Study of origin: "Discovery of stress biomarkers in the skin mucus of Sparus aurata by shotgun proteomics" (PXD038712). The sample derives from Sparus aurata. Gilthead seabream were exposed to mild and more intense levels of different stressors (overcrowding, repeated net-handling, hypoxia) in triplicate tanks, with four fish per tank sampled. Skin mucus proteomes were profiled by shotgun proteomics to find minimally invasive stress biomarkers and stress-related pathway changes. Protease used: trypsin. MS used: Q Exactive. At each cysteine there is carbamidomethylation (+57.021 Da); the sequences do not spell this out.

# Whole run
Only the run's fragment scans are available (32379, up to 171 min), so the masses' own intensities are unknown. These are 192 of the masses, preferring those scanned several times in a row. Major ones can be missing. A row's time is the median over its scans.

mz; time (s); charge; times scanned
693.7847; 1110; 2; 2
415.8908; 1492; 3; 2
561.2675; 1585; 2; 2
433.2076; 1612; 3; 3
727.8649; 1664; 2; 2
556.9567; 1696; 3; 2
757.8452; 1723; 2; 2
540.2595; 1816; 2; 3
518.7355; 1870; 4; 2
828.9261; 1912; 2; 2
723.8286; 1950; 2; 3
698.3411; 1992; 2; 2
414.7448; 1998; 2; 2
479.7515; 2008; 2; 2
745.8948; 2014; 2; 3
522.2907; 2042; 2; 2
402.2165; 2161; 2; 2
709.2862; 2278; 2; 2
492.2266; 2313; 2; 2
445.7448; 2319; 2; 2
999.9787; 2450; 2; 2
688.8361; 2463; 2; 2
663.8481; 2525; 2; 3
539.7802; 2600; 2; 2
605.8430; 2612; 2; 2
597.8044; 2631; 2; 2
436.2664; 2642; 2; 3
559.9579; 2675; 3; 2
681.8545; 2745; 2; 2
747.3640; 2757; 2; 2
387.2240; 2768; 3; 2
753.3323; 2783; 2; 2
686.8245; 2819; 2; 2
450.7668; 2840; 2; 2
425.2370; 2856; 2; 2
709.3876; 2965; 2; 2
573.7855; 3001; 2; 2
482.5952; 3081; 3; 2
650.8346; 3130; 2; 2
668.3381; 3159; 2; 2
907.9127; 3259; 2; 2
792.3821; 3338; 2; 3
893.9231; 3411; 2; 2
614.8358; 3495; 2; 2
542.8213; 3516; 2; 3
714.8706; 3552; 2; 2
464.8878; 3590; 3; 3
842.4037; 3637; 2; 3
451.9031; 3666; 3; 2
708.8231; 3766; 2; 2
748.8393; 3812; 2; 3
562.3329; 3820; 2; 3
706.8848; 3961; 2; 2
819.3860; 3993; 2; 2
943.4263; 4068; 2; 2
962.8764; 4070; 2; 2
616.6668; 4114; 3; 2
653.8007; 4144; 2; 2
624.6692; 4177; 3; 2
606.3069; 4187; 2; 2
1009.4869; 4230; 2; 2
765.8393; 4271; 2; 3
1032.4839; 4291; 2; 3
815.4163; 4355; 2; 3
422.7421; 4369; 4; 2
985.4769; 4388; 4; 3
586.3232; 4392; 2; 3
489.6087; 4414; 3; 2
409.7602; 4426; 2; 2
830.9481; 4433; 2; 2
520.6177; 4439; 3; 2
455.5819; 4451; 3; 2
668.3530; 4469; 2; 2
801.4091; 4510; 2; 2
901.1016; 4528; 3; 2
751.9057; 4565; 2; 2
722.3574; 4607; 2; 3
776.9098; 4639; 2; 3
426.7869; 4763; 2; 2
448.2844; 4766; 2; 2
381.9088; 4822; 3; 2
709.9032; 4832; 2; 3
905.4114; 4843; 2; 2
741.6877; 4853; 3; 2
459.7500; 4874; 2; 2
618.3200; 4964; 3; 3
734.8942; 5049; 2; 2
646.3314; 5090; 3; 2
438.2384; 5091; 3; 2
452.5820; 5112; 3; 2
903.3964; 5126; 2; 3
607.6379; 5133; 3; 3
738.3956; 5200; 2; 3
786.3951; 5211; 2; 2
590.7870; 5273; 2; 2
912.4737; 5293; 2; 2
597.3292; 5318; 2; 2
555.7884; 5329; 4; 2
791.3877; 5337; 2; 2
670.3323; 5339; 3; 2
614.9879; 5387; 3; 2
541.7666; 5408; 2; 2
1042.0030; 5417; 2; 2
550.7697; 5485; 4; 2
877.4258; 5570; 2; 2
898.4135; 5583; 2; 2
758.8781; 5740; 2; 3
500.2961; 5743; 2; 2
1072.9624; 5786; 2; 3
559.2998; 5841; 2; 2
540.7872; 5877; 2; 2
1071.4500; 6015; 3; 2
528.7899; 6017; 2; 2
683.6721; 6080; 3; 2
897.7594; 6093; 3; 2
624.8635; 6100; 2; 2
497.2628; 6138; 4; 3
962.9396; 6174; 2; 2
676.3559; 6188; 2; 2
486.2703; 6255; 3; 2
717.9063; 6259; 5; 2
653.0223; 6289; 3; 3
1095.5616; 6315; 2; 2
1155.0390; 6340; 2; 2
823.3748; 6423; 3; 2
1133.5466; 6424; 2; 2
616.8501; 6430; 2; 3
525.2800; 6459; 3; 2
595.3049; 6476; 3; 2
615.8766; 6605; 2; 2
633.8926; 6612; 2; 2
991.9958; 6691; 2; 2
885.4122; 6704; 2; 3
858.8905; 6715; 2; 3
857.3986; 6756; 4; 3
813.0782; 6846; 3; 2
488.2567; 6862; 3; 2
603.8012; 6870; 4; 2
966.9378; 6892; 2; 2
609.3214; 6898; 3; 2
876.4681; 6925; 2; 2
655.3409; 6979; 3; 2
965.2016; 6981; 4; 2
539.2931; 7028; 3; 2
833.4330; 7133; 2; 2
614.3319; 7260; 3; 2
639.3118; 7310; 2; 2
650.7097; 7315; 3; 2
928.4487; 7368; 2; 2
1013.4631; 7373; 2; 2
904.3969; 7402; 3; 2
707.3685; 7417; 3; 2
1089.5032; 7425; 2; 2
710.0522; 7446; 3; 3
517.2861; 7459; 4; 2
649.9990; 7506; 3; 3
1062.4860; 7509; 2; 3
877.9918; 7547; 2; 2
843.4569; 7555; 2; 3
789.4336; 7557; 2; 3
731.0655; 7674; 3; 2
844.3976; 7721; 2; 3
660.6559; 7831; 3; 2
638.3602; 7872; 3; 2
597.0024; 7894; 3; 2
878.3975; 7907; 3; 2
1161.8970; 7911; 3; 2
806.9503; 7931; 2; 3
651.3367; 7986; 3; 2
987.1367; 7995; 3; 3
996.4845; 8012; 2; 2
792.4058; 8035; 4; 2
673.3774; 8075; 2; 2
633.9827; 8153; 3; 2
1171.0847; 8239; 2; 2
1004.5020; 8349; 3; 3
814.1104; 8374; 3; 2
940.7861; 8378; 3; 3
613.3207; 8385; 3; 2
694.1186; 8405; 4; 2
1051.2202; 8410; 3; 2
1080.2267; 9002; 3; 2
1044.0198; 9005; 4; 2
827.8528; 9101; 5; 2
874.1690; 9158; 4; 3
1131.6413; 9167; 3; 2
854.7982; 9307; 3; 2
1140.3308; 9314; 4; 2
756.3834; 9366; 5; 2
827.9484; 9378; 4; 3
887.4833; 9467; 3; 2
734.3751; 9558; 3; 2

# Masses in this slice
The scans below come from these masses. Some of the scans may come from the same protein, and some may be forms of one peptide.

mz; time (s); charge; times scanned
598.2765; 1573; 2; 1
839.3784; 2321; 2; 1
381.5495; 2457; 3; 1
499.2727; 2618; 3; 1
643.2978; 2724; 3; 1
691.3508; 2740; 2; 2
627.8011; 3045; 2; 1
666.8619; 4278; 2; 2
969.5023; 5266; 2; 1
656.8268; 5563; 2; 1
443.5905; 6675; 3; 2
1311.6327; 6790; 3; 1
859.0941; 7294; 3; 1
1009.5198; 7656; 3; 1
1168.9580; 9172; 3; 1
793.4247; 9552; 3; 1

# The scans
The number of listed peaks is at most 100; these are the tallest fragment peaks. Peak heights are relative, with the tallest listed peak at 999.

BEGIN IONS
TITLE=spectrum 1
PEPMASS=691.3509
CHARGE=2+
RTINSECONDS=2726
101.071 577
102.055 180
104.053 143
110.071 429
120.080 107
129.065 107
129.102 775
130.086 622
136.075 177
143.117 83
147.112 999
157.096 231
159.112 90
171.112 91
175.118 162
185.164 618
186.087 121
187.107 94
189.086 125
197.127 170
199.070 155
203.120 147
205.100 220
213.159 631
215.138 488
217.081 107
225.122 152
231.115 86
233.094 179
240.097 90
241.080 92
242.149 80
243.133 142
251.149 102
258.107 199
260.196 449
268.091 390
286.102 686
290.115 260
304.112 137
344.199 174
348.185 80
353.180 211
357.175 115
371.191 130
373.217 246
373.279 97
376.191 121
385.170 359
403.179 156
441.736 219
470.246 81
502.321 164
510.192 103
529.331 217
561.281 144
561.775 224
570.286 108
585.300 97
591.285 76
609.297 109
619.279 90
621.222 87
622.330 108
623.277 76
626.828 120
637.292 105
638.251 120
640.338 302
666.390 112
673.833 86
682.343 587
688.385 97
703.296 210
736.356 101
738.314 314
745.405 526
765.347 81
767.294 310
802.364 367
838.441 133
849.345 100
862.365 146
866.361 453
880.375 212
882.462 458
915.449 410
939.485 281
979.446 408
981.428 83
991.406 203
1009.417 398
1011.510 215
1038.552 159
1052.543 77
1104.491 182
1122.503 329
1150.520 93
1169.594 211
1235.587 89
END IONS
Sequences that fit:
* ELQEHGADELLK (confident)
Protein: Arp2/3 complex 34 kDa subunit (ARPC2, A0A671WW86)
Annotation:
147.112  y1
260.196  y2
373.279  y3
502.321  y4
688.385  y6
745.405  y7
882.462  y8
441.736  y8²⁺
1011.510  y9
570.286  y10²⁺
626.828  y11²⁺
243.133  b2
371.191  b3
637.292  b5
765.347  b7
880.375  b8
1009.417  b9
1122.503  b10
1235.587  b11
129.102  y1-H2O
130.086  y1-NH3
561.281  y10-H2O²⁺
561.775  y10-NH3²⁺
225.122  b2-H2O
353.180  b3-H2O
619.279  b5-H2O
862.365  b8-H2O
991.406  b9-H2O
1104.491  b10-H2O
102.055  a1
215.138  a2
609.297  a5
981.428  a9
682.343  parent-H2O²⁺
101.071  Imm-Q
110.071  Imm-H
Probable co-eluting peptide: DTSVIVEM[Oxidation]DNSR, charge 2, m/z 691.32; its peaks: y1 175.118, b2 217.081, b3 304.112, y3 376.191, b4 403.179, y5 638.251, y6 767.294, y7 866.361, y8 979.446

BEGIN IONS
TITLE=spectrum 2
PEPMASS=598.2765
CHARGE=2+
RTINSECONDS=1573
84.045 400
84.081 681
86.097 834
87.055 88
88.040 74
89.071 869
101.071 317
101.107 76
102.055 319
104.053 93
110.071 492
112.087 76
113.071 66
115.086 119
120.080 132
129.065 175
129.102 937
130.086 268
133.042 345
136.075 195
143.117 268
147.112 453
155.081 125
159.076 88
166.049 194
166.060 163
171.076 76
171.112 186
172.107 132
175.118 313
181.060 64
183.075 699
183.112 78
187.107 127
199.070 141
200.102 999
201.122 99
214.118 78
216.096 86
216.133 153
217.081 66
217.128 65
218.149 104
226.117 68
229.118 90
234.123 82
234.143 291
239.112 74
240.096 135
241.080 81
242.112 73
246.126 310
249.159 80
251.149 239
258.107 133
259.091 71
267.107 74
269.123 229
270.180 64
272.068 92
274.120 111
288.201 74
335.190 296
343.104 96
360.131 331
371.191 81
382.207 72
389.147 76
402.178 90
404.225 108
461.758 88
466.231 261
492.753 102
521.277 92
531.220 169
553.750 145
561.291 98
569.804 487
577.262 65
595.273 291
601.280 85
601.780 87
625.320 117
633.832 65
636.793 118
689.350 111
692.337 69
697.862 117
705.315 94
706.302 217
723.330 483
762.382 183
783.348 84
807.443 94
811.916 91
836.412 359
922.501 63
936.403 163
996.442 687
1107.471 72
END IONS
Sequences that fit:
* AQCIQEMTSK (confident)
Protein: Septin (SEPTIN5, A0A671TJT1)
Annotation:
147.112  y1
234.143  y2
335.190  y3
466.231  y4
595.273  y5
723.330  y6
836.412  y7
996.442  y8
200.102  b2
360.131  b3
129.102  y1-H2O
130.086  y1-NH3
216.133  y2-H2O
577.262  y5-H2O
705.315  y6-H2O
706.302  y6-NH3
1107.471  y9-NH3
553.750  y9-H2O²⁺
183.075  b2-NH3
343.104  b3-NH3
172.107  a2
371.191  internal IQE
389.147  internal QEM
402.178  internal QCI
531.220  internal CIQE
84.045  Imm-E-H2O
84.081  Imm-K-NH3
86.097  Imm-L/I
101.071  Imm-Q
101.107  Imm-K
102.055  Imm-E
104.053  Imm-M
133.042  Imm-C(cam)

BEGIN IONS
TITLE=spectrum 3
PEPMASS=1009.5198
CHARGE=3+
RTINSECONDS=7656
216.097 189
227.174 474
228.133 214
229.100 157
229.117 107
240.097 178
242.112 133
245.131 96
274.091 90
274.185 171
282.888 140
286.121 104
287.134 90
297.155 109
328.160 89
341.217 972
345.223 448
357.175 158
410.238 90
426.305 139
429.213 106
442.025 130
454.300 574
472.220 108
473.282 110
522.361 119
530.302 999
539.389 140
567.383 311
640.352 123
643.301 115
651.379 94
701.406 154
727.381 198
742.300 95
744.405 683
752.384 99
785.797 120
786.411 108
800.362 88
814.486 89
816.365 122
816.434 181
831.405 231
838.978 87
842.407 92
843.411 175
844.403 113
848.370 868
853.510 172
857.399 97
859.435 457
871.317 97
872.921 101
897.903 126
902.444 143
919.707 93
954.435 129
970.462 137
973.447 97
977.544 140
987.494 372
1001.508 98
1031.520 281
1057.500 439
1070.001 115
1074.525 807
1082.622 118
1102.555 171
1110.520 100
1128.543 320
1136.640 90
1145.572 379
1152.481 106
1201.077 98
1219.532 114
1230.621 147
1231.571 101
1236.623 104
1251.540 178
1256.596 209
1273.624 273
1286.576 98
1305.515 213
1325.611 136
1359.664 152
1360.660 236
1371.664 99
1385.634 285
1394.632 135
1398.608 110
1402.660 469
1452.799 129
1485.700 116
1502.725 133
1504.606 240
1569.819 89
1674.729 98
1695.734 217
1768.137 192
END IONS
Sequences that fit: unassigned

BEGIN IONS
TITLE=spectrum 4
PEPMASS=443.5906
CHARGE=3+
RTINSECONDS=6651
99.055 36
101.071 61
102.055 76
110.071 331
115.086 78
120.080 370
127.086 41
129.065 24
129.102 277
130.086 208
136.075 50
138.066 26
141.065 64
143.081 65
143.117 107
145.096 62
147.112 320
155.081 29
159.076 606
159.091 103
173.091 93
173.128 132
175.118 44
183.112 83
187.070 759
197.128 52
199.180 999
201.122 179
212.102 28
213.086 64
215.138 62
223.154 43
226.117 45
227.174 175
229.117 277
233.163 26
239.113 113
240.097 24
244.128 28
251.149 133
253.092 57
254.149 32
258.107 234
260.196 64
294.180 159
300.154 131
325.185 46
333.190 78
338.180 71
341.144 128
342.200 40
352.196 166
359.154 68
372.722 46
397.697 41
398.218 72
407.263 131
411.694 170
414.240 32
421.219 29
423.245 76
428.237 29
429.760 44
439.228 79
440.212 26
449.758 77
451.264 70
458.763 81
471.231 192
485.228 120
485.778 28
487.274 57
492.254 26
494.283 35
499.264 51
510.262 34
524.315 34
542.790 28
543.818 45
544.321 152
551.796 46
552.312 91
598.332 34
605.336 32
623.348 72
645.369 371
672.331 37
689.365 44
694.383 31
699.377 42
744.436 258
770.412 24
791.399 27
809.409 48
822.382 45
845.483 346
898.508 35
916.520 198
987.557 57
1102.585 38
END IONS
Sequences that fit:
* LLDAATVTHLFK (confident)
Protein: Proteasome subunit alpha type (PSMA6, A0A671XKY8)
Annotation:
147.112  y1
294.180  y2
407.263  y3
544.321  y4
645.369  y5
744.436  y6
372.722  y6²⁺
845.483  y7
423.245  y7²⁺
916.520  y8
458.763  y8²⁺
987.557  y9
494.283  y9²⁺
1102.585  y10
551.796  y10²⁺
227.174  b2
342.200  b3
129.102  y1-H2O
130.086  y1-NH3
414.240  y7-H2O²⁺
898.508  y8-H2O
449.758  y8-H2O²⁺
542.790  y10-H2O²⁺
199.180  a2
115.086  internal AA-CO
143.081  internal AA
145.096  internal AT-CO
155.081  internal AT-H2O
159.076  internal DA-CO
173.091  internal AT
173.128  internal TV-CO
183.112  internal TV-H2O
187.070  internal DA
201.122  internal TV
223.154  internal HL-CO
226.117  internal AAT-H2O
229.117  internal LD
239.113  internal TH
244.128  internal AAT
251.149  internal HL
258.107  internal DAA
300.154  internal LDA
338.180  internal VTH
352.196  internal THL
359.154  internal DAAT
398.218  internal HLF
439.228  internal TVTH
451.264  internal VTHL
499.264  internal THLF
110.071  Imm-H
120.080  Imm-F

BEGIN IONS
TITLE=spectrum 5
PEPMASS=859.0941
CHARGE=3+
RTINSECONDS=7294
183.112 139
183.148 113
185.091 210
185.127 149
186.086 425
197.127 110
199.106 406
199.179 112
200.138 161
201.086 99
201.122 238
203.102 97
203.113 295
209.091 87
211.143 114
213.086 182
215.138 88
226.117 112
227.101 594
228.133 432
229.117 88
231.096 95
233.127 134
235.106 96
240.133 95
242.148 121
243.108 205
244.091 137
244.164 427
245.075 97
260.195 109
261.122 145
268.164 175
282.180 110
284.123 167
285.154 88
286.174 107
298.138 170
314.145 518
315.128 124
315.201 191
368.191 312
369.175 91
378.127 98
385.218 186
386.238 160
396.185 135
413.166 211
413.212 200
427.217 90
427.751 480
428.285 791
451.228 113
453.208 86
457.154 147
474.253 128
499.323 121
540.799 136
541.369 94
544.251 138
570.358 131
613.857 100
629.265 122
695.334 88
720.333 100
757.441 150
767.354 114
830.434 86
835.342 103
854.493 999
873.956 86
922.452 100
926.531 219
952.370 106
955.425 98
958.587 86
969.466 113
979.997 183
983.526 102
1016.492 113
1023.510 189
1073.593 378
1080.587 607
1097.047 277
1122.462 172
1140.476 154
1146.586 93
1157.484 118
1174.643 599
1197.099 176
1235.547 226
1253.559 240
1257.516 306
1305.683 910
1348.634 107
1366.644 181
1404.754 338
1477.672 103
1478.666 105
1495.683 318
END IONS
Sequences that fit:
* ETEDVNLSHDLLEPEPSEIPALK (confident)
Protein: General transcription factor IIE subunit 1 (GTF2E1, A0A671XP30)
Annotation:
260.195  y2
428.285  y4
541.369  y5
757.441  y7
854.493  y8
427.751  y8²⁺
1080.587  y10
540.799  y10²⁺
231.096  b2
1140.476  b10
1253.559  b11
1366.644  b12
1495.683  b13
1305.683  y12-NH3
213.086  b2-H2O
457.154  b4-H2O
1122.462  b10-H2O
1235.547  b11-H2O
1348.634  b12-H2O
1477.672  b13-H2O
1478.666  b13-NH3
203.102  a2
282.180  internal IPA
427.217  internal PSEI
453.208  internal LSHD

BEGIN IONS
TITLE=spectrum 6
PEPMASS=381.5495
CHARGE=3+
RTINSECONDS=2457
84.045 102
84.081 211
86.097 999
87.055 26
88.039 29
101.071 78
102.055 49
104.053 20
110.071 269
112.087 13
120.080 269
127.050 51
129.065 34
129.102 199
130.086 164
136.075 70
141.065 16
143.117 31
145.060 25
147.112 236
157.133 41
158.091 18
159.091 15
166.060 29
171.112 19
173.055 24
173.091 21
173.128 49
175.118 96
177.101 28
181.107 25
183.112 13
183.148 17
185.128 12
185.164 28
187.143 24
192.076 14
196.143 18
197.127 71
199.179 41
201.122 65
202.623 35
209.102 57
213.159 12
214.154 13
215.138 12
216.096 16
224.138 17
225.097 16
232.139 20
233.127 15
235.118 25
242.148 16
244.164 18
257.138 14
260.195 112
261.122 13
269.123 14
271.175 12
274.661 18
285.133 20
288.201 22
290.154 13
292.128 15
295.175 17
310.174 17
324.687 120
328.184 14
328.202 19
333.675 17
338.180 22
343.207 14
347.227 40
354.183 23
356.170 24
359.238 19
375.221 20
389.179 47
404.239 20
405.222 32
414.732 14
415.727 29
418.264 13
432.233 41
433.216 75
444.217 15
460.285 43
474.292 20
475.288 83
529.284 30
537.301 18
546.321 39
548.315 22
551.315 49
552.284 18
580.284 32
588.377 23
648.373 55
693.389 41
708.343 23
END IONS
Sequences that fit:
* QLAHFAGASIK (confident)
Protein: Insulin-like growth factor 2 mRNA binding protein 2a (IGF2BP2, A0A671Z1L5)
Annotation:
147.112  y1
260.195  y2
347.227  y3
418.264  y4
475.288  y5
546.321  y6
693.389  y7
415.727  y8²⁺
242.148  b2
129.102  y1-H2O
130.086  y1-NH3
201.122  y4-NH3²⁺
224.138  b2-H2O
295.175  b3-H2O
432.233  b4-H2O
433.216  b4-NH3
580.284  b5-NH3
290.154  b5-H2O²⁺
708.343  b7-NH3
354.183  b7-H2O²⁺
101.071  a1
214.154  a2
129.065  internal AG
157.133  internal LA-CO
181.107  internal AH-CO
185.128  internal LA
209.102  internal AH
216.096  internal GAS
257.138  internal HF-CO
285.133  internal HF
356.170  internal AHF
84.045  Imm-Q-NH3
84.081  Imm-K-NH3
86.097  Imm-L/I
110.071  Imm-H
120.080  Imm-F

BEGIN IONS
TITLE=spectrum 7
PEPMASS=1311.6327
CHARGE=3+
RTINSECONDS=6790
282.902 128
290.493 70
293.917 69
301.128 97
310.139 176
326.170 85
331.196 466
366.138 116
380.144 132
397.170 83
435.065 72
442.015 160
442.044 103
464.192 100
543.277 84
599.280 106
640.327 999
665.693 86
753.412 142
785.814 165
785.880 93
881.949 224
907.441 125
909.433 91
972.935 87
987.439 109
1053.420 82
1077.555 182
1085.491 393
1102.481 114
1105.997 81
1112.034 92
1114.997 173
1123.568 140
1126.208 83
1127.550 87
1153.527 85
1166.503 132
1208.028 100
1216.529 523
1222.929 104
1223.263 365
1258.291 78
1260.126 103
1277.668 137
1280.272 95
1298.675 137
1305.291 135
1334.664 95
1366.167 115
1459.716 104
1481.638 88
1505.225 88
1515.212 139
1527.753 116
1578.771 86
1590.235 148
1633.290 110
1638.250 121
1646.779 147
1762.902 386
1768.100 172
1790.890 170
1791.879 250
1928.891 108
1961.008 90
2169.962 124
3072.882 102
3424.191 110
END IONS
Sequences that fit: no confident match

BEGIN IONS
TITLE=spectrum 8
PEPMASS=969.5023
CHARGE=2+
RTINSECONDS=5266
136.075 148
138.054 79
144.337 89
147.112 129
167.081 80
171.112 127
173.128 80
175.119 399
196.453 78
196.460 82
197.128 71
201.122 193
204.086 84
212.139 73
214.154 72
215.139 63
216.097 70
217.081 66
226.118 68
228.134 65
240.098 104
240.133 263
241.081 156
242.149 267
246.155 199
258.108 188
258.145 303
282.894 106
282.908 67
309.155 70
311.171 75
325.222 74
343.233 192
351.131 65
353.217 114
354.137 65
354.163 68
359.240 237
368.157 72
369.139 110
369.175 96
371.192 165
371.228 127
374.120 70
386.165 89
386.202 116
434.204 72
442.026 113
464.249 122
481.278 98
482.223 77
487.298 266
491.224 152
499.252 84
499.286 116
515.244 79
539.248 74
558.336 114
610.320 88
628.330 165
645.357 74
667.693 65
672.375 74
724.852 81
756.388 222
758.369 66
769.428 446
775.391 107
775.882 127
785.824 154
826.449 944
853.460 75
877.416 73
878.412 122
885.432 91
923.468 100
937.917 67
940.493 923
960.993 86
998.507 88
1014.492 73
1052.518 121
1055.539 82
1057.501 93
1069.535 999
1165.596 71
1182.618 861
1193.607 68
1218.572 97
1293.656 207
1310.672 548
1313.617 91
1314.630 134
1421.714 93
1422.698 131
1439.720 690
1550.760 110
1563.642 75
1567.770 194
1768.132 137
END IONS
Sequences that fit:
* IGSLQEQLENGPNAQLAR (confident)
Protein: Ribosome binding protein 1b (LOC115581698, A0A671V3Q8)
Annotation:
175.119  y1
246.155  y2
359.240  y3
487.298  y4
558.336  y5
672.375  y6
769.428  y7
826.449  y8
940.493  y9
1069.535  y10
1182.618  y11
1310.672  y12
1439.720  y13
1567.770  y14
171.112  b2
258.145  b3
371.228  b4
499.286  b5
628.330  b6
756.388  b7
998.507  b9
923.468  y9-NH3
1052.518  y10-NH3
1165.596  y11-NH3
1293.656  y12-NH3
1421.714  y13-H2O
1422.698  y13-NH3
1550.760  y14-NH3
775.391  y14-H2O²⁺
775.882  y14-NH3²⁺
240.133  b3-H2O
353.217  b4-H2O
481.278  b5-H2O
610.320  b6-H2O
343.233  a4
960.993  parent-NH3²⁺
173.128  internal SL-CO
201.122  internal SL
214.154  internal LQ-CO
240.098  internal QE-H2O
242.149  internal LQ
258.108  internal QE
368.157  internal QEQ-H2O
371.192  internal LQE
386.165  internal QEQ
386.202  internal GSLQ
499.252  internal LQEQ

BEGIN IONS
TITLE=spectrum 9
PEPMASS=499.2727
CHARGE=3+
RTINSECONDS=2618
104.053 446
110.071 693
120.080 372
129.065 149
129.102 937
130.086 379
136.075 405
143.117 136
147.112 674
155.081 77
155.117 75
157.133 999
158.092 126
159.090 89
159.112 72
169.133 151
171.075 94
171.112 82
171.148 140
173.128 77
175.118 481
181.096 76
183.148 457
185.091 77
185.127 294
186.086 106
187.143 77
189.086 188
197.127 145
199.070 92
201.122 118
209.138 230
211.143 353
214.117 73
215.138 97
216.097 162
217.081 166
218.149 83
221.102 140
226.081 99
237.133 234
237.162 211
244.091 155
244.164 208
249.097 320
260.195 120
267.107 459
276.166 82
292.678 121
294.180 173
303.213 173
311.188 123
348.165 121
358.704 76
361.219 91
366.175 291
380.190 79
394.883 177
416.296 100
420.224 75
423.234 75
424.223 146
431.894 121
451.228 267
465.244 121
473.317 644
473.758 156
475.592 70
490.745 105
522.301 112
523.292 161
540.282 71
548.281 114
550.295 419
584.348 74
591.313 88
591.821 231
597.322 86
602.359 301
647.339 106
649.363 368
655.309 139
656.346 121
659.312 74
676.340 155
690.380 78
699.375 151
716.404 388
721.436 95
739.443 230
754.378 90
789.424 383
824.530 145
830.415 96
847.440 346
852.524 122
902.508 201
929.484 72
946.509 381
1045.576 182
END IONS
Sequences that fit:
* AIEHVVMNEGLKR (confident)
Protein: GDP-L-fucose synthase (GFUS, A0A671UWY8)
Annotation:
175.118  y1
303.213  y2
416.296  y3
473.317  y4
237.162  y4²⁺
602.359  y5
716.404  y6
358.704  y6²⁺
847.440  y7
424.223  y7²⁺
946.509  y8
473.758  y8²⁺
1045.576  y9
523.292  y9²⁺
591.821  y10²⁺
394.883  y10³⁺
656.346  y11²⁺
475.592  y12³⁺
185.127  b2
451.228  b4
550.295  b5
649.363  b6
158.092  y1-NH3
584.348  y5-H2O
292.678  y5-H2O²⁺
699.375  y6-NH3
830.415  y7-NH3
929.484  y8-NH3
465.244  y8-NH3²⁺
647.339  y11-H2O²⁺
157.133  a2
423.234  a4
522.301  a5
143.117  internal GL-CO
171.112  internal GL
209.138  internal HV-CO
216.097  internal NE-CO
226.081  internal NE-H2O
237.133  internal HV
244.091  internal NE
249.097  internal EH-H2O
267.107  internal EH
348.165  internal EHV-H2O
366.175  internal EHV
380.190  internal IEH
104.053  Imm-M
110.071  Imm-H

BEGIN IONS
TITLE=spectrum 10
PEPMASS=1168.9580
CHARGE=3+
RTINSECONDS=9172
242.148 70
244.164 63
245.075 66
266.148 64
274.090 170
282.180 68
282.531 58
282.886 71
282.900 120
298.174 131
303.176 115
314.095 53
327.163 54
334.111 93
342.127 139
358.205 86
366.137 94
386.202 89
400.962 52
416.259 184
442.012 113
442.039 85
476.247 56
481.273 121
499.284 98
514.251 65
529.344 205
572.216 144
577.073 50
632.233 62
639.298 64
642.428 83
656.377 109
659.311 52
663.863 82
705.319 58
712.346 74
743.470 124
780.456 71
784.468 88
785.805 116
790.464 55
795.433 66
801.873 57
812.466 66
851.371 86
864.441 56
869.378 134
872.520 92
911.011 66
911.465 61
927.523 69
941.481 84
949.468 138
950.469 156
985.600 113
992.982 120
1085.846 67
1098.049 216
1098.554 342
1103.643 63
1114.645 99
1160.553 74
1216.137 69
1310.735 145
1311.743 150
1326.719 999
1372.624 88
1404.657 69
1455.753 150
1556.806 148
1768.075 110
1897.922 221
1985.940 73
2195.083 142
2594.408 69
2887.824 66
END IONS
Sequences that fit:
* SGLGALPLALFNGVPLSPDETEPDELETIILQR (confident)
Protein: UDP-glucose ceramide glucosyltransferase-like 1 (UGGT2, A0A671W0D9)
Annotation:
303.176  y2
416.259  y3
529.344  y4
642.428  y5
743.470  y6
872.520  y7
985.600  y8
1114.645  y9
1326.719  y11
663.863  y11²⁺
1455.753  y12
1556.806  y13
1897.922  y16
949.468  y16²⁺
992.982  y17²⁺
2195.083  y19
1098.049  y19²⁺
386.202  b5
499.284  b6
780.456  b9
1310.735  b14
481.273  b6-H2O
358.205  a5
242.148  internal LQ
245.075  internal DE
282.180  internal ALP
298.174  internal PLS
342.127  internal PDE
572.216  internal PDETE
639.298  internal PLSPDE
656.377  internal PLALFN
1098.554  y19²⁺ M+1
1311.743  b14 M+1

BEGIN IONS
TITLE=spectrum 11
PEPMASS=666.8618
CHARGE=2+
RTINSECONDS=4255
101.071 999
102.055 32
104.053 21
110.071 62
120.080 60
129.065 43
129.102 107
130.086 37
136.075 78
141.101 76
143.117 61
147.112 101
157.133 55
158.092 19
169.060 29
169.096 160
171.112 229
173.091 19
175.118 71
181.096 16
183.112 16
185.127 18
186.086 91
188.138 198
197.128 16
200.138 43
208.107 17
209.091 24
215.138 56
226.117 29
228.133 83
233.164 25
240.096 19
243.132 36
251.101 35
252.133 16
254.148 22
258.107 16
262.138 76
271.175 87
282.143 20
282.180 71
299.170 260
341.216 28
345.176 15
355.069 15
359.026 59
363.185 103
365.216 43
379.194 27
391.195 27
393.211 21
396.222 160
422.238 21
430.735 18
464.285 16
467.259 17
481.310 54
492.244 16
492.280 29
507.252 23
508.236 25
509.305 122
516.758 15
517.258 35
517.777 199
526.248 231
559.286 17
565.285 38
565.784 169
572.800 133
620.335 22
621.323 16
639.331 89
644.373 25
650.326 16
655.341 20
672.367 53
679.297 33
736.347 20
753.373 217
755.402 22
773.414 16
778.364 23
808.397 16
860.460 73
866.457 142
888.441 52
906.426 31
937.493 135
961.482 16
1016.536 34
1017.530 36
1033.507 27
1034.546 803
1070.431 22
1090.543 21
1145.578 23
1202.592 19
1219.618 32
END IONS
Sequences that fit:
* LGQPAINIYTDK (confident)
Protein: EWS RNA-binding protein 1b (ewsr1b, A0A671V4D0)
Annotation:
147.112  y1
262.138  y2
363.185  y3
526.248  y4
639.331  y5
753.373  y6
866.457  y7
937.493  y8
1034.546  y9
517.777  y9²⁺
1219.618  y11
171.112  b2
299.170  b3
396.222  b4
467.259  b5
129.102  y1-H2O
130.086  y1-NH3
345.176  y3-H2O
508.236  y4-H2O
621.323  y5-H2O
736.347  y6-NH3
1016.536  y9-H2O
1145.578  y10-NH3
572.800  y10-H2O²⁺
1202.592  y11-NH3
282.143  b3-NH3
379.194  b4-NH3
143.117  a2
271.175  a3
141.101  internal PA-CO
157.133  internal AI-CO
158.092  internal GQ-CO
169.096  internal PA
185.127  internal AI
186.086  internal GQ
200.138  internal IN-CO
226.117  internal QP
228.133  internal IN
282.180  internal PAI
341.216  internal INI
391.195  internal NIY
492.244  internal NIYT
509.305  internal PAINI
672.367  internal PAINIY
101.071  Imm-Q
136.075  Imm-Y

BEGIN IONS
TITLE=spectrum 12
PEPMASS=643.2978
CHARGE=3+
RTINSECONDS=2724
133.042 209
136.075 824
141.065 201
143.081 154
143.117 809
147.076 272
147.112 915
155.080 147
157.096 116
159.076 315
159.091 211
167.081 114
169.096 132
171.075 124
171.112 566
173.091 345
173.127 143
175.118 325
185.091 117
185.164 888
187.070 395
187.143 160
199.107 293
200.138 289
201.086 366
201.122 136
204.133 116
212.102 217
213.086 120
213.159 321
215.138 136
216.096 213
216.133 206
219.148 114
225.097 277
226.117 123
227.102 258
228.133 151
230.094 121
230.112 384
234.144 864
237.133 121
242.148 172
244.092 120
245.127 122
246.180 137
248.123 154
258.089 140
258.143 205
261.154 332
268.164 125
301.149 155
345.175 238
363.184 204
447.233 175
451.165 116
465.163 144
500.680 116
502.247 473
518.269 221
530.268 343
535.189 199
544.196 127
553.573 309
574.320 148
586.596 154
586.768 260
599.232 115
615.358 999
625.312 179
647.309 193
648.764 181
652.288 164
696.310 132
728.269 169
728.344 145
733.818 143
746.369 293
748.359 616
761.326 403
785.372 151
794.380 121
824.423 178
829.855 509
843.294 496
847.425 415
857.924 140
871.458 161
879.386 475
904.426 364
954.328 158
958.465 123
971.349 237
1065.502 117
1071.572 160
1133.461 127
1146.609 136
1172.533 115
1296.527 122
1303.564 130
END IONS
Sequences that fit:
* AVVHYRDDESMYVESK (confident)
Protein: Arp2/3 complex 34 kDa subunit (ARPC2, A0A671WW86)
Annotation:
147.112  y1
234.144  y2
363.184  y3
625.312  y5
761.326  y12²⁺
829.855  y13²⁺
553.573  y13³⁺
879.386  y14²⁺
586.596  y14³⁺
171.112  b2
1172.533  b10
586.768  b10²⁺
1303.564  b11
652.288  b11²⁺
733.818  b12²⁺
216.133  y2-H2O
345.175  y3-H2O
173.091  y3-H2O²⁺
143.117  a2
136.075  Imm-Y

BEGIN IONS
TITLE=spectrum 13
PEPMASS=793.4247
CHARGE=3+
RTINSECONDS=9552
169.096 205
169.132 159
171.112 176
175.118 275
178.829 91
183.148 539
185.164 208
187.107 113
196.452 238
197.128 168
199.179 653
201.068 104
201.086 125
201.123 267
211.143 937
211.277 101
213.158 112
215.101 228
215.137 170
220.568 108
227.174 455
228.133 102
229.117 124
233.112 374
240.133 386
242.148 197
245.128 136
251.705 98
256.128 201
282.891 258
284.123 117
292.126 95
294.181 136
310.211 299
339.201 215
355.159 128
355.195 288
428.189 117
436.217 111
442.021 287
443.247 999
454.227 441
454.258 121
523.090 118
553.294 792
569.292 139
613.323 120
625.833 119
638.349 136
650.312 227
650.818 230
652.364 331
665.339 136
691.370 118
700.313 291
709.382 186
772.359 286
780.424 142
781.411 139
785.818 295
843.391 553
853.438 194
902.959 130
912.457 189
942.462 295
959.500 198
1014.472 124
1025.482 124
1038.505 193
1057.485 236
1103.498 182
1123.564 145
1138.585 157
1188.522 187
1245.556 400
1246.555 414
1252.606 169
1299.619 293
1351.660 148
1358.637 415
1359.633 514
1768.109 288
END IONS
Sequences that fit:
* VDPAAVVEAAAEEVLVTATVPLVD (probable)
Protein: Ribosome binding protein 1b (LOC115581698, A0A671V3Q8)
Annotation:
233.112  y2
443.247  y4
215.101  b2
454.227  b5
553.294  b6
652.364  b7
781.411  b8
1123.564  b12
1252.606  b13
1351.660  b14
436.217  b5-H2O
187.107  a2

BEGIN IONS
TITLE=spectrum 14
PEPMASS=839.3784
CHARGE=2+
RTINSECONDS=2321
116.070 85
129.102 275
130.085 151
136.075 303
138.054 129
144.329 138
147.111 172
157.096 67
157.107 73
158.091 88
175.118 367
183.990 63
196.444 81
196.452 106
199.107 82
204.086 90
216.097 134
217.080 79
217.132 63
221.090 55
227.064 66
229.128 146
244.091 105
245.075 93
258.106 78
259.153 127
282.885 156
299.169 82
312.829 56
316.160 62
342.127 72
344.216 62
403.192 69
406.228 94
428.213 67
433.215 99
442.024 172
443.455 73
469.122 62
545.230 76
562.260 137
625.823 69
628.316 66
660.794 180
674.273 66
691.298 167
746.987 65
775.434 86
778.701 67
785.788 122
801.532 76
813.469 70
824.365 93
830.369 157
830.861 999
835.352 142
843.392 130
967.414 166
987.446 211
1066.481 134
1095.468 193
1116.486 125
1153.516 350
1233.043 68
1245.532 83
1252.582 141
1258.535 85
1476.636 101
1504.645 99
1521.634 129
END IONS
Sequences that fit:
* RFEEEGSPYYSSAR (confident)
Protein: Methylcrotonoyl-CoA carboxylase beta chain, mitochondrial (MCCC2, A0A671XJV2)
Annotation:
175.118  y1
843.392  y7
987.446  y9
1116.486  y10
1245.532  y11
1521.634  y13
433.215  b3
562.260  b4
691.298  b5
835.352  b7
1095.468  b9
1258.535  b10
157.107  y1-H2O
158.091  y1-NH3
229.128  y2-NH3
316.160  y3-NH3
403.192  y4-NH3
545.230  b4-NH3
674.273  b5-NH3
830.369  parent-H2O²⁺
830.861  parent-NH3²⁺
136.075  Imm-Y

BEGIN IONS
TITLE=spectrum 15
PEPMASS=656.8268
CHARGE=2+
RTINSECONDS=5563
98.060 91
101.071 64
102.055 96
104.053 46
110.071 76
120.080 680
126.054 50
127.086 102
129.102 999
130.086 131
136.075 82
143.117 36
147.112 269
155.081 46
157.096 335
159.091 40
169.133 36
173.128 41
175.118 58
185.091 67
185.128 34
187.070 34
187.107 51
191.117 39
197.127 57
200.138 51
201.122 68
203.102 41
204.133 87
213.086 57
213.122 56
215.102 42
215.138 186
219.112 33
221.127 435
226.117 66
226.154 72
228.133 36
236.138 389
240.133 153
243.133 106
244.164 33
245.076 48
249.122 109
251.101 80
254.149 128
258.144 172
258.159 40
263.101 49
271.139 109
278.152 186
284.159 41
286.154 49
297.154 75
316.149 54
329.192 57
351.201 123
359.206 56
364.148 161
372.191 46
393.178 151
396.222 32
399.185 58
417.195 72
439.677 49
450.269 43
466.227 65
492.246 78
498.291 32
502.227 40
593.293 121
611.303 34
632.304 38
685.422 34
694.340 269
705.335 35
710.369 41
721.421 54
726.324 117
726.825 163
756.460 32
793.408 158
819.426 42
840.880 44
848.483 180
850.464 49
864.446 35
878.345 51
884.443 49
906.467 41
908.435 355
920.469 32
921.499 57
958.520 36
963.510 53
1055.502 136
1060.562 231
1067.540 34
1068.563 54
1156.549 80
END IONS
Sequences that fit:
* GVTFDVTTVDMK (confident)
Protein: Chloride intracellular channel protein (CLIC1, A0A671WYM6)
Annotation:
147.112  y1
278.152  y2
393.178  y3
492.246  y4
593.293  y5
694.340  y6
793.408  y7
908.435  y8
1055.502  y9
1156.549  y10
157.096  b2
258.144  b3
920.469  b9
130.086  y1-NH3
240.133  b3-H2O
502.227  b5-H2O
129.102  a2
173.128  internal VT-CO
185.091  internal TT-H2O
187.107  internal DV-CO
201.122  internal VT
203.102  internal TT
215.102  internal DV
221.127  internal TF-CO
249.122  internal TF
263.101  internal FD
316.149  internal DVT
364.148  internal TFD
417.195  internal DVTT
104.053  Imm-M
120.080  Imm-F

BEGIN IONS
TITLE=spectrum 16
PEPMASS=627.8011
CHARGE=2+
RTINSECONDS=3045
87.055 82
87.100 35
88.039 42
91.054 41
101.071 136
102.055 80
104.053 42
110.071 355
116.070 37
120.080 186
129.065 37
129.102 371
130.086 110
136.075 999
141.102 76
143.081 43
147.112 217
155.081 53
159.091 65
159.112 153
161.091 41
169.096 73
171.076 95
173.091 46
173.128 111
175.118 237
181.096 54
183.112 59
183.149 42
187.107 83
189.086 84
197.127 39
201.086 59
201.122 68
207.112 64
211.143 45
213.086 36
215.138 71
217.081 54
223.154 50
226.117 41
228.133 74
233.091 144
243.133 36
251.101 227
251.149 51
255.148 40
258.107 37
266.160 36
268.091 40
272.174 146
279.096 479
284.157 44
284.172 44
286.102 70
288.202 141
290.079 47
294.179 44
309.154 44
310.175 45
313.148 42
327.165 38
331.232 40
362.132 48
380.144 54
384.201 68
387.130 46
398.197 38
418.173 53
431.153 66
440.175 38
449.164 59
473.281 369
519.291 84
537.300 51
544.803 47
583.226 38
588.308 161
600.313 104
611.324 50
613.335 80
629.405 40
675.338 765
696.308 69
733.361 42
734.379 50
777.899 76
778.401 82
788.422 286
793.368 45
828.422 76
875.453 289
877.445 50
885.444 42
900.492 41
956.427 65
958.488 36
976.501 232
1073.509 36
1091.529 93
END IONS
Sequences that fit:
* YDTSLSDGQLR (confident)
Protein: GDP-L-fucose synthase (GFUS, A0A671UWY8)
Annotation:
175.118  y1
288.202  y2
473.281  y4
588.308  y5
675.338  y6
788.422  y7
875.453  y8
976.501  y9
1091.529  y10
279.096  b2
380.144  b3
958.488  y9-H2O
1073.509  y10-H2O
362.132  b3-H2O
449.164  b4-H2O
251.101  a2
161.091  internal TS-CO
171.076  internal TS-H2O
173.128  internal SL-CO
183.112  internal SL-H2O
189.086  internal TS
201.122  internal SL
217.081  internal DT
88.039  Imm-D
101.071  Imm-Q
136.075  Imm-Y

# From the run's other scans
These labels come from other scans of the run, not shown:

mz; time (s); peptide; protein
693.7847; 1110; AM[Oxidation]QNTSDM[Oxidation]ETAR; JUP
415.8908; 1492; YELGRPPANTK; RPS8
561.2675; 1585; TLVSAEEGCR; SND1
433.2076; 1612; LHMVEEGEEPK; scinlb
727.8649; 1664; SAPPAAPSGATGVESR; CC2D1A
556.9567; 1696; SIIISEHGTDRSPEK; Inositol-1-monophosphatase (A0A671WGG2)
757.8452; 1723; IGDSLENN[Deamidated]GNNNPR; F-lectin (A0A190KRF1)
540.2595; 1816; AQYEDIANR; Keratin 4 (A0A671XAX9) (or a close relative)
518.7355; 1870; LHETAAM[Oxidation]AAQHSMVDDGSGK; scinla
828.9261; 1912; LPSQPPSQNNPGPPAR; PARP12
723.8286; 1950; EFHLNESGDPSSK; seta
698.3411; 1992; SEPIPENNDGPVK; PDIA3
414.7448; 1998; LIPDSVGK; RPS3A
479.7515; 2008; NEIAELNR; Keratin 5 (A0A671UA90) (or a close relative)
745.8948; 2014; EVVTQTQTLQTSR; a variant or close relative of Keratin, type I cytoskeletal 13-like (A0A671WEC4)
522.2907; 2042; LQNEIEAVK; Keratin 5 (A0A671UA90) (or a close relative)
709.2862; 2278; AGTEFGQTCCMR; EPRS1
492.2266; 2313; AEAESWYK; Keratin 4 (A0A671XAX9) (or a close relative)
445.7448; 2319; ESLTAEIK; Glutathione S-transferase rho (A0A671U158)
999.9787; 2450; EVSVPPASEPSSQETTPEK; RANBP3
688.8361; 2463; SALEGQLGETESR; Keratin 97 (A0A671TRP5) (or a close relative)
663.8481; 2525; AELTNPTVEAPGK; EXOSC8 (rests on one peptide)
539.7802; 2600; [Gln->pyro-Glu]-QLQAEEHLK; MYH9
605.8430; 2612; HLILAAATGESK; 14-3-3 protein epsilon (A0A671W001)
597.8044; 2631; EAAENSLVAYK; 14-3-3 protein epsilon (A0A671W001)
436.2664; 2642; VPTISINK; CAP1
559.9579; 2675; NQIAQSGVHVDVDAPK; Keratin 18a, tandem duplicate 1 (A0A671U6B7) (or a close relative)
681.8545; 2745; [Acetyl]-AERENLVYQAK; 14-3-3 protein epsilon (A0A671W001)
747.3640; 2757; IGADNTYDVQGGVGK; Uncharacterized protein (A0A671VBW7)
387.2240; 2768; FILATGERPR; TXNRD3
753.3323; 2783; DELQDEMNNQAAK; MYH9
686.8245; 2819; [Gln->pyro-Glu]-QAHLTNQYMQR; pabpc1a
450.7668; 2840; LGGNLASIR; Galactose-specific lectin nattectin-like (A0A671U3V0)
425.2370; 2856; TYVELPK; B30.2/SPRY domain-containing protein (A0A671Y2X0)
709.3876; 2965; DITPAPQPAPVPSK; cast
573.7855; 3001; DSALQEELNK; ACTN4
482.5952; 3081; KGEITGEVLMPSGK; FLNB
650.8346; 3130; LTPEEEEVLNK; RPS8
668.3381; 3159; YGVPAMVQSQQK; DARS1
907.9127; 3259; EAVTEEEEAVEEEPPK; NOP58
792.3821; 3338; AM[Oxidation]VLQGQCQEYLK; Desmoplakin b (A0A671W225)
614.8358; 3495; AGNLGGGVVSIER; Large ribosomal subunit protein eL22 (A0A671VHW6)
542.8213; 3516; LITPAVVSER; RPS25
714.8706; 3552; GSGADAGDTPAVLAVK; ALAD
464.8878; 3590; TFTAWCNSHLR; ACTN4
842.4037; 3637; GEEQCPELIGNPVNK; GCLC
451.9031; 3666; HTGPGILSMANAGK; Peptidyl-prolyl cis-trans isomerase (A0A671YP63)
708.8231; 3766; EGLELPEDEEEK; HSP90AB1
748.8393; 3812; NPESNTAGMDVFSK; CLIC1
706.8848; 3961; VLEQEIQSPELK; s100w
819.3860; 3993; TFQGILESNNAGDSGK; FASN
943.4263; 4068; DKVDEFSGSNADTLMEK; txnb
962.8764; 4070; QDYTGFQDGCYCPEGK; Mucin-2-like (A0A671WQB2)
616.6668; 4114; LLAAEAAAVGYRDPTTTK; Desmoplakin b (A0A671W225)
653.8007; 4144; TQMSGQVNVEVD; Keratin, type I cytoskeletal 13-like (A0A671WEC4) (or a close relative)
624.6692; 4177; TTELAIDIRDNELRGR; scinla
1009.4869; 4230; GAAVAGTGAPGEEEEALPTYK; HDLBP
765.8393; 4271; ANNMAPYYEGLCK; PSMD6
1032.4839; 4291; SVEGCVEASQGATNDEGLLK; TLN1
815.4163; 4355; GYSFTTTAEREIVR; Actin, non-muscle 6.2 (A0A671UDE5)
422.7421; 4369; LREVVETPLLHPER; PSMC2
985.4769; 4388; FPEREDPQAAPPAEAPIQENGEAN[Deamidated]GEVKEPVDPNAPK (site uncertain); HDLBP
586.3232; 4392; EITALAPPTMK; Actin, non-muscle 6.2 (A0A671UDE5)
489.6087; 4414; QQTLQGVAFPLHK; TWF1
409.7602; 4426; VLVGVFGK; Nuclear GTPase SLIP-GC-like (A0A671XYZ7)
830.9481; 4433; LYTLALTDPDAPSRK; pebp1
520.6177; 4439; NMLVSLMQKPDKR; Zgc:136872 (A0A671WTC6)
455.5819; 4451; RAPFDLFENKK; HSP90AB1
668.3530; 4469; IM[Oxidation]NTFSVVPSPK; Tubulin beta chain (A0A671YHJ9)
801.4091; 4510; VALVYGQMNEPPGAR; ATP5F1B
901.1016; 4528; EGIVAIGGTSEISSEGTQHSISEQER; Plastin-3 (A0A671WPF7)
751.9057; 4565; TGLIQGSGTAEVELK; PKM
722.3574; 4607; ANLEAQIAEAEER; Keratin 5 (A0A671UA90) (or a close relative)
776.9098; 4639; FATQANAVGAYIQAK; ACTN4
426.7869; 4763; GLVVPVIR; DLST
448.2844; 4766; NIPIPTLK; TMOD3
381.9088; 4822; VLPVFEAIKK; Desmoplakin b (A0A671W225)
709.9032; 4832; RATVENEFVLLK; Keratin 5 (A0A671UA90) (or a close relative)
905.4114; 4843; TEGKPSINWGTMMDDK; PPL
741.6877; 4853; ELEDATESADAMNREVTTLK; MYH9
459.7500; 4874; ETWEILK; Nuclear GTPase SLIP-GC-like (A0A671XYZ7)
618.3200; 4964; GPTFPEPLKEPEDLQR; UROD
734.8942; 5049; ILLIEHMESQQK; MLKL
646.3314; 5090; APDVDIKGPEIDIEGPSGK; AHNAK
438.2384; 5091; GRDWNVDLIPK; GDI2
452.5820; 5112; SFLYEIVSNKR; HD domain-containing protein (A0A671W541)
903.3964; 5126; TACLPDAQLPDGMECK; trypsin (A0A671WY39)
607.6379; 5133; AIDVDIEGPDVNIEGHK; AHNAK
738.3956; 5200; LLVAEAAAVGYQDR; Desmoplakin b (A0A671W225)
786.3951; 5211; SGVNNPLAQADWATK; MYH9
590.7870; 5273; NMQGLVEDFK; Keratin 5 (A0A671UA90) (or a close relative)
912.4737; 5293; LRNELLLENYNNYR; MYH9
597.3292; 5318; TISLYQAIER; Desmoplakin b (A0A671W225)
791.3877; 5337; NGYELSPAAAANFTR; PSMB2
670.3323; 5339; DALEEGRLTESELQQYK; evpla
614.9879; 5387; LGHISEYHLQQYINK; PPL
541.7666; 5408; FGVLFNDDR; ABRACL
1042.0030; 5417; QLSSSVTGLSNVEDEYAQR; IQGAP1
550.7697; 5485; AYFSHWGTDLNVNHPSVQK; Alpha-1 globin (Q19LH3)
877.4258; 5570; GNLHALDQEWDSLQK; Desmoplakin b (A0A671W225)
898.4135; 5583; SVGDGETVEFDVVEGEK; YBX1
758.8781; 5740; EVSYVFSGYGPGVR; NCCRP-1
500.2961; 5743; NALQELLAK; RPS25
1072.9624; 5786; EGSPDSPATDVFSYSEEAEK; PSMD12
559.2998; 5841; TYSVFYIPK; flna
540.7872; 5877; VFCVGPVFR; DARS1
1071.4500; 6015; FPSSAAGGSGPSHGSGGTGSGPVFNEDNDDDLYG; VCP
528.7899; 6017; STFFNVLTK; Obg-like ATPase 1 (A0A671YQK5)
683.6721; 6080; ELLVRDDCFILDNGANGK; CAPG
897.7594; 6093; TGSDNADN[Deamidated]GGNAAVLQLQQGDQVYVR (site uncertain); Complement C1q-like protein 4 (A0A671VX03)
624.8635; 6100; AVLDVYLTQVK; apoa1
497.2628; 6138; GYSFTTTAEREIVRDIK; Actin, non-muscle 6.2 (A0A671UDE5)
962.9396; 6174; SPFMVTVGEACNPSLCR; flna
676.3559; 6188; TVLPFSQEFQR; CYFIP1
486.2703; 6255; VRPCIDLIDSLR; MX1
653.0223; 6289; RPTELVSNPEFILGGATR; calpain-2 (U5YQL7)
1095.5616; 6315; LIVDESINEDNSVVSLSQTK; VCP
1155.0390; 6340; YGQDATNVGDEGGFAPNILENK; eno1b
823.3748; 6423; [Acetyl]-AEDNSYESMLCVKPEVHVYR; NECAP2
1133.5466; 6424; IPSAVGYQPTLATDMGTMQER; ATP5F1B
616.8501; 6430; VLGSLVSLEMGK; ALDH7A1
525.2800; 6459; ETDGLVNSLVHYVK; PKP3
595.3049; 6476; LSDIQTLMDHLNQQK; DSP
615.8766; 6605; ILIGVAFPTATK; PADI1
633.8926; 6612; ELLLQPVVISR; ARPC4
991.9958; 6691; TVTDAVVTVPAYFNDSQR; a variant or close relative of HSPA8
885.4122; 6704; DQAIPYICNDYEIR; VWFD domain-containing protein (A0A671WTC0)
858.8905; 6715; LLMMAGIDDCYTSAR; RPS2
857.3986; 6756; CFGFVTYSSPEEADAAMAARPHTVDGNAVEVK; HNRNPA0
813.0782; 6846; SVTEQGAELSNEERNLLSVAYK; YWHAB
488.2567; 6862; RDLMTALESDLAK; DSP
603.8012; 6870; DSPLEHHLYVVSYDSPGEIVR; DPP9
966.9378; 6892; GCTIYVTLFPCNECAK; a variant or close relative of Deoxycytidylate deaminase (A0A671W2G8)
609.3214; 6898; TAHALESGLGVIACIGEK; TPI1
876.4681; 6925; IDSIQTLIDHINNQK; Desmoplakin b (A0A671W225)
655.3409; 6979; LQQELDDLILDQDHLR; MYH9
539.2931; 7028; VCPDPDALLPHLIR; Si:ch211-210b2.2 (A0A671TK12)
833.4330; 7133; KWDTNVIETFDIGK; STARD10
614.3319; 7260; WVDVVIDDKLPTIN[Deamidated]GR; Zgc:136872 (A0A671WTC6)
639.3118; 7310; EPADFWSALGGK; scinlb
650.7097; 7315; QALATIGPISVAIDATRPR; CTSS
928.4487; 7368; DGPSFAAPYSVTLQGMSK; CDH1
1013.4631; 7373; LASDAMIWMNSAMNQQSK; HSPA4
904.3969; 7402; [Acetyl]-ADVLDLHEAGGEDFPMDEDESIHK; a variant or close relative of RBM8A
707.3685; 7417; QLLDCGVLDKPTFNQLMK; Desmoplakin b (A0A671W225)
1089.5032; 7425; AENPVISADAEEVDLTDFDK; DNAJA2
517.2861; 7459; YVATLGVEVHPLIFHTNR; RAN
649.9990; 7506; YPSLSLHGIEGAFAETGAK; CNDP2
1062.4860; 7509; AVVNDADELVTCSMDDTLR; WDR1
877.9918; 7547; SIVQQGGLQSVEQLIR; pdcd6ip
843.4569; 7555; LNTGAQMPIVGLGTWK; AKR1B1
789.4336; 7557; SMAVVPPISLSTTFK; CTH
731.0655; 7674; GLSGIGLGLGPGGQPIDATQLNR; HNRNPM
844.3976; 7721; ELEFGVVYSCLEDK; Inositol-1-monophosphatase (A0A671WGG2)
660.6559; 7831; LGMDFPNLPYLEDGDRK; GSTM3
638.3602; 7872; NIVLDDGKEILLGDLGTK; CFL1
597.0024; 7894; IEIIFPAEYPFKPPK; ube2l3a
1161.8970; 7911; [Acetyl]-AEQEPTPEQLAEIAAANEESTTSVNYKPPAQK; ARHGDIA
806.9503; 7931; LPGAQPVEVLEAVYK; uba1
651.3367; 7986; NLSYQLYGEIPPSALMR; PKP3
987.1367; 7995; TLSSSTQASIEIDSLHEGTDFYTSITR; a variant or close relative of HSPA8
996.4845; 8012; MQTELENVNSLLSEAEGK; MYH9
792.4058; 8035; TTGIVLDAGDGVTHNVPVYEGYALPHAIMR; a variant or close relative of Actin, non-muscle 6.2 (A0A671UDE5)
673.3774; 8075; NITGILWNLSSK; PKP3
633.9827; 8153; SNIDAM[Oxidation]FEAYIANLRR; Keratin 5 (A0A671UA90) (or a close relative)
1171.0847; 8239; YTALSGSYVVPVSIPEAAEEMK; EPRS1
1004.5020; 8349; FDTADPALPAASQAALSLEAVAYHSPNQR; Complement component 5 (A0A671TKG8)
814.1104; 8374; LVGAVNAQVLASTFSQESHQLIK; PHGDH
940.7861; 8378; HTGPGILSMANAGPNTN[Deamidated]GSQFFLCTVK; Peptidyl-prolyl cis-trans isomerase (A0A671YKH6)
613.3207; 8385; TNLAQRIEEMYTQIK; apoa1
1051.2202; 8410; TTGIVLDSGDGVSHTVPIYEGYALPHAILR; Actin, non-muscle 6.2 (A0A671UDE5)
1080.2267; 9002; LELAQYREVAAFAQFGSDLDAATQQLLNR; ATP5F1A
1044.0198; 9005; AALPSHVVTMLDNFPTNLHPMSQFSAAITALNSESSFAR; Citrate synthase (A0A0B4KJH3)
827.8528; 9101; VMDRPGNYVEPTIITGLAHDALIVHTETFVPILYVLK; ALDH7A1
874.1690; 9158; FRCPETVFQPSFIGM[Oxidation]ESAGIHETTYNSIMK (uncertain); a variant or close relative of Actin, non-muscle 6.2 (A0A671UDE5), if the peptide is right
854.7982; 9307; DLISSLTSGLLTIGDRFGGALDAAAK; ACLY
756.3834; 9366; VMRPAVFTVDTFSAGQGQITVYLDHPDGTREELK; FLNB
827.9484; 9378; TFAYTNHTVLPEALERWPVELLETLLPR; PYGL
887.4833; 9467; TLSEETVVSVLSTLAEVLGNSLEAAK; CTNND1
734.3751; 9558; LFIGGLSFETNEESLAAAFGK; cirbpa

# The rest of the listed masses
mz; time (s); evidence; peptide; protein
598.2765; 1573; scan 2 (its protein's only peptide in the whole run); AQCIQEMTSK; SEPTIN5 (rests on one peptide)
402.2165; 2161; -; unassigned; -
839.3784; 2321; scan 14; RFEEEGSPYYSSAR; MCCC2
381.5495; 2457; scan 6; QLAHFAGASIK; IGF2BP2
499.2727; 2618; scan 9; AIEHVVMNEGLKR; GFUS
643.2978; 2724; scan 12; AVVHYRDDESMYVESK; ARPC2
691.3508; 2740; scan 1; ELQEHGADELLK; ARPC2
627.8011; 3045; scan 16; YDTSLSDGQLR; GFUS
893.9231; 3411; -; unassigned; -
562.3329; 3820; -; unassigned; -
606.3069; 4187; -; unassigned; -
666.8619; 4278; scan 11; LGQPAINIYTDK; ewsr1b
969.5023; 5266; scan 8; IGSLQEQLENGPNAQLAR; Ribosome binding protein 1b (A0A671V3Q8)
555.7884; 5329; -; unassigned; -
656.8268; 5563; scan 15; GVTFDVTTVDMK; CLIC1
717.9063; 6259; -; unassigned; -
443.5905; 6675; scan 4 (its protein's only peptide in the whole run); LLDAATVTHLFK; PSMA6 (rests on one peptide)
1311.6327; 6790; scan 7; unassigned; -
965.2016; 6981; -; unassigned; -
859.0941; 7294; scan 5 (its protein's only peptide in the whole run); ETEDVNLSHDLLEPEPSEIPALK; GTF2E1 (rests on one peptide)
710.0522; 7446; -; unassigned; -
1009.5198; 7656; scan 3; unassigned; -
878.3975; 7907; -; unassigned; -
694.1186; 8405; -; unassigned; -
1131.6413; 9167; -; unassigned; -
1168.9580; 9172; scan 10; SGLGALPLALFNGVPLSPDETEPDELETIILQR; UGGT2
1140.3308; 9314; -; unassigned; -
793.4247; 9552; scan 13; VDPAAVVEAAAEEVLVTATVPLVD; Ribosome binding protein 1b (A0A671V3Q8)

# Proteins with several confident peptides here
- Scans 1 and 12: 2 peptides of Arp2/3 complex 34 kDa subunit (ARPC2, A0A671WW86). These scans cover residues 66-77 and 142-157 of its 299 residues.
- Scans 8 and 13: 2 peptides of Ribosome binding protein 1b (LOC115581698, A0A671V3Q8). These scans cover residues 149-172 and 352-369 of its 762 residues.
- Scans 9 and 16: 2 peptides of GDP-L-fucose synthase (GFUS, A0A671UWY8). These scans cover residues 24-36 and 274-284 of its 324 residues.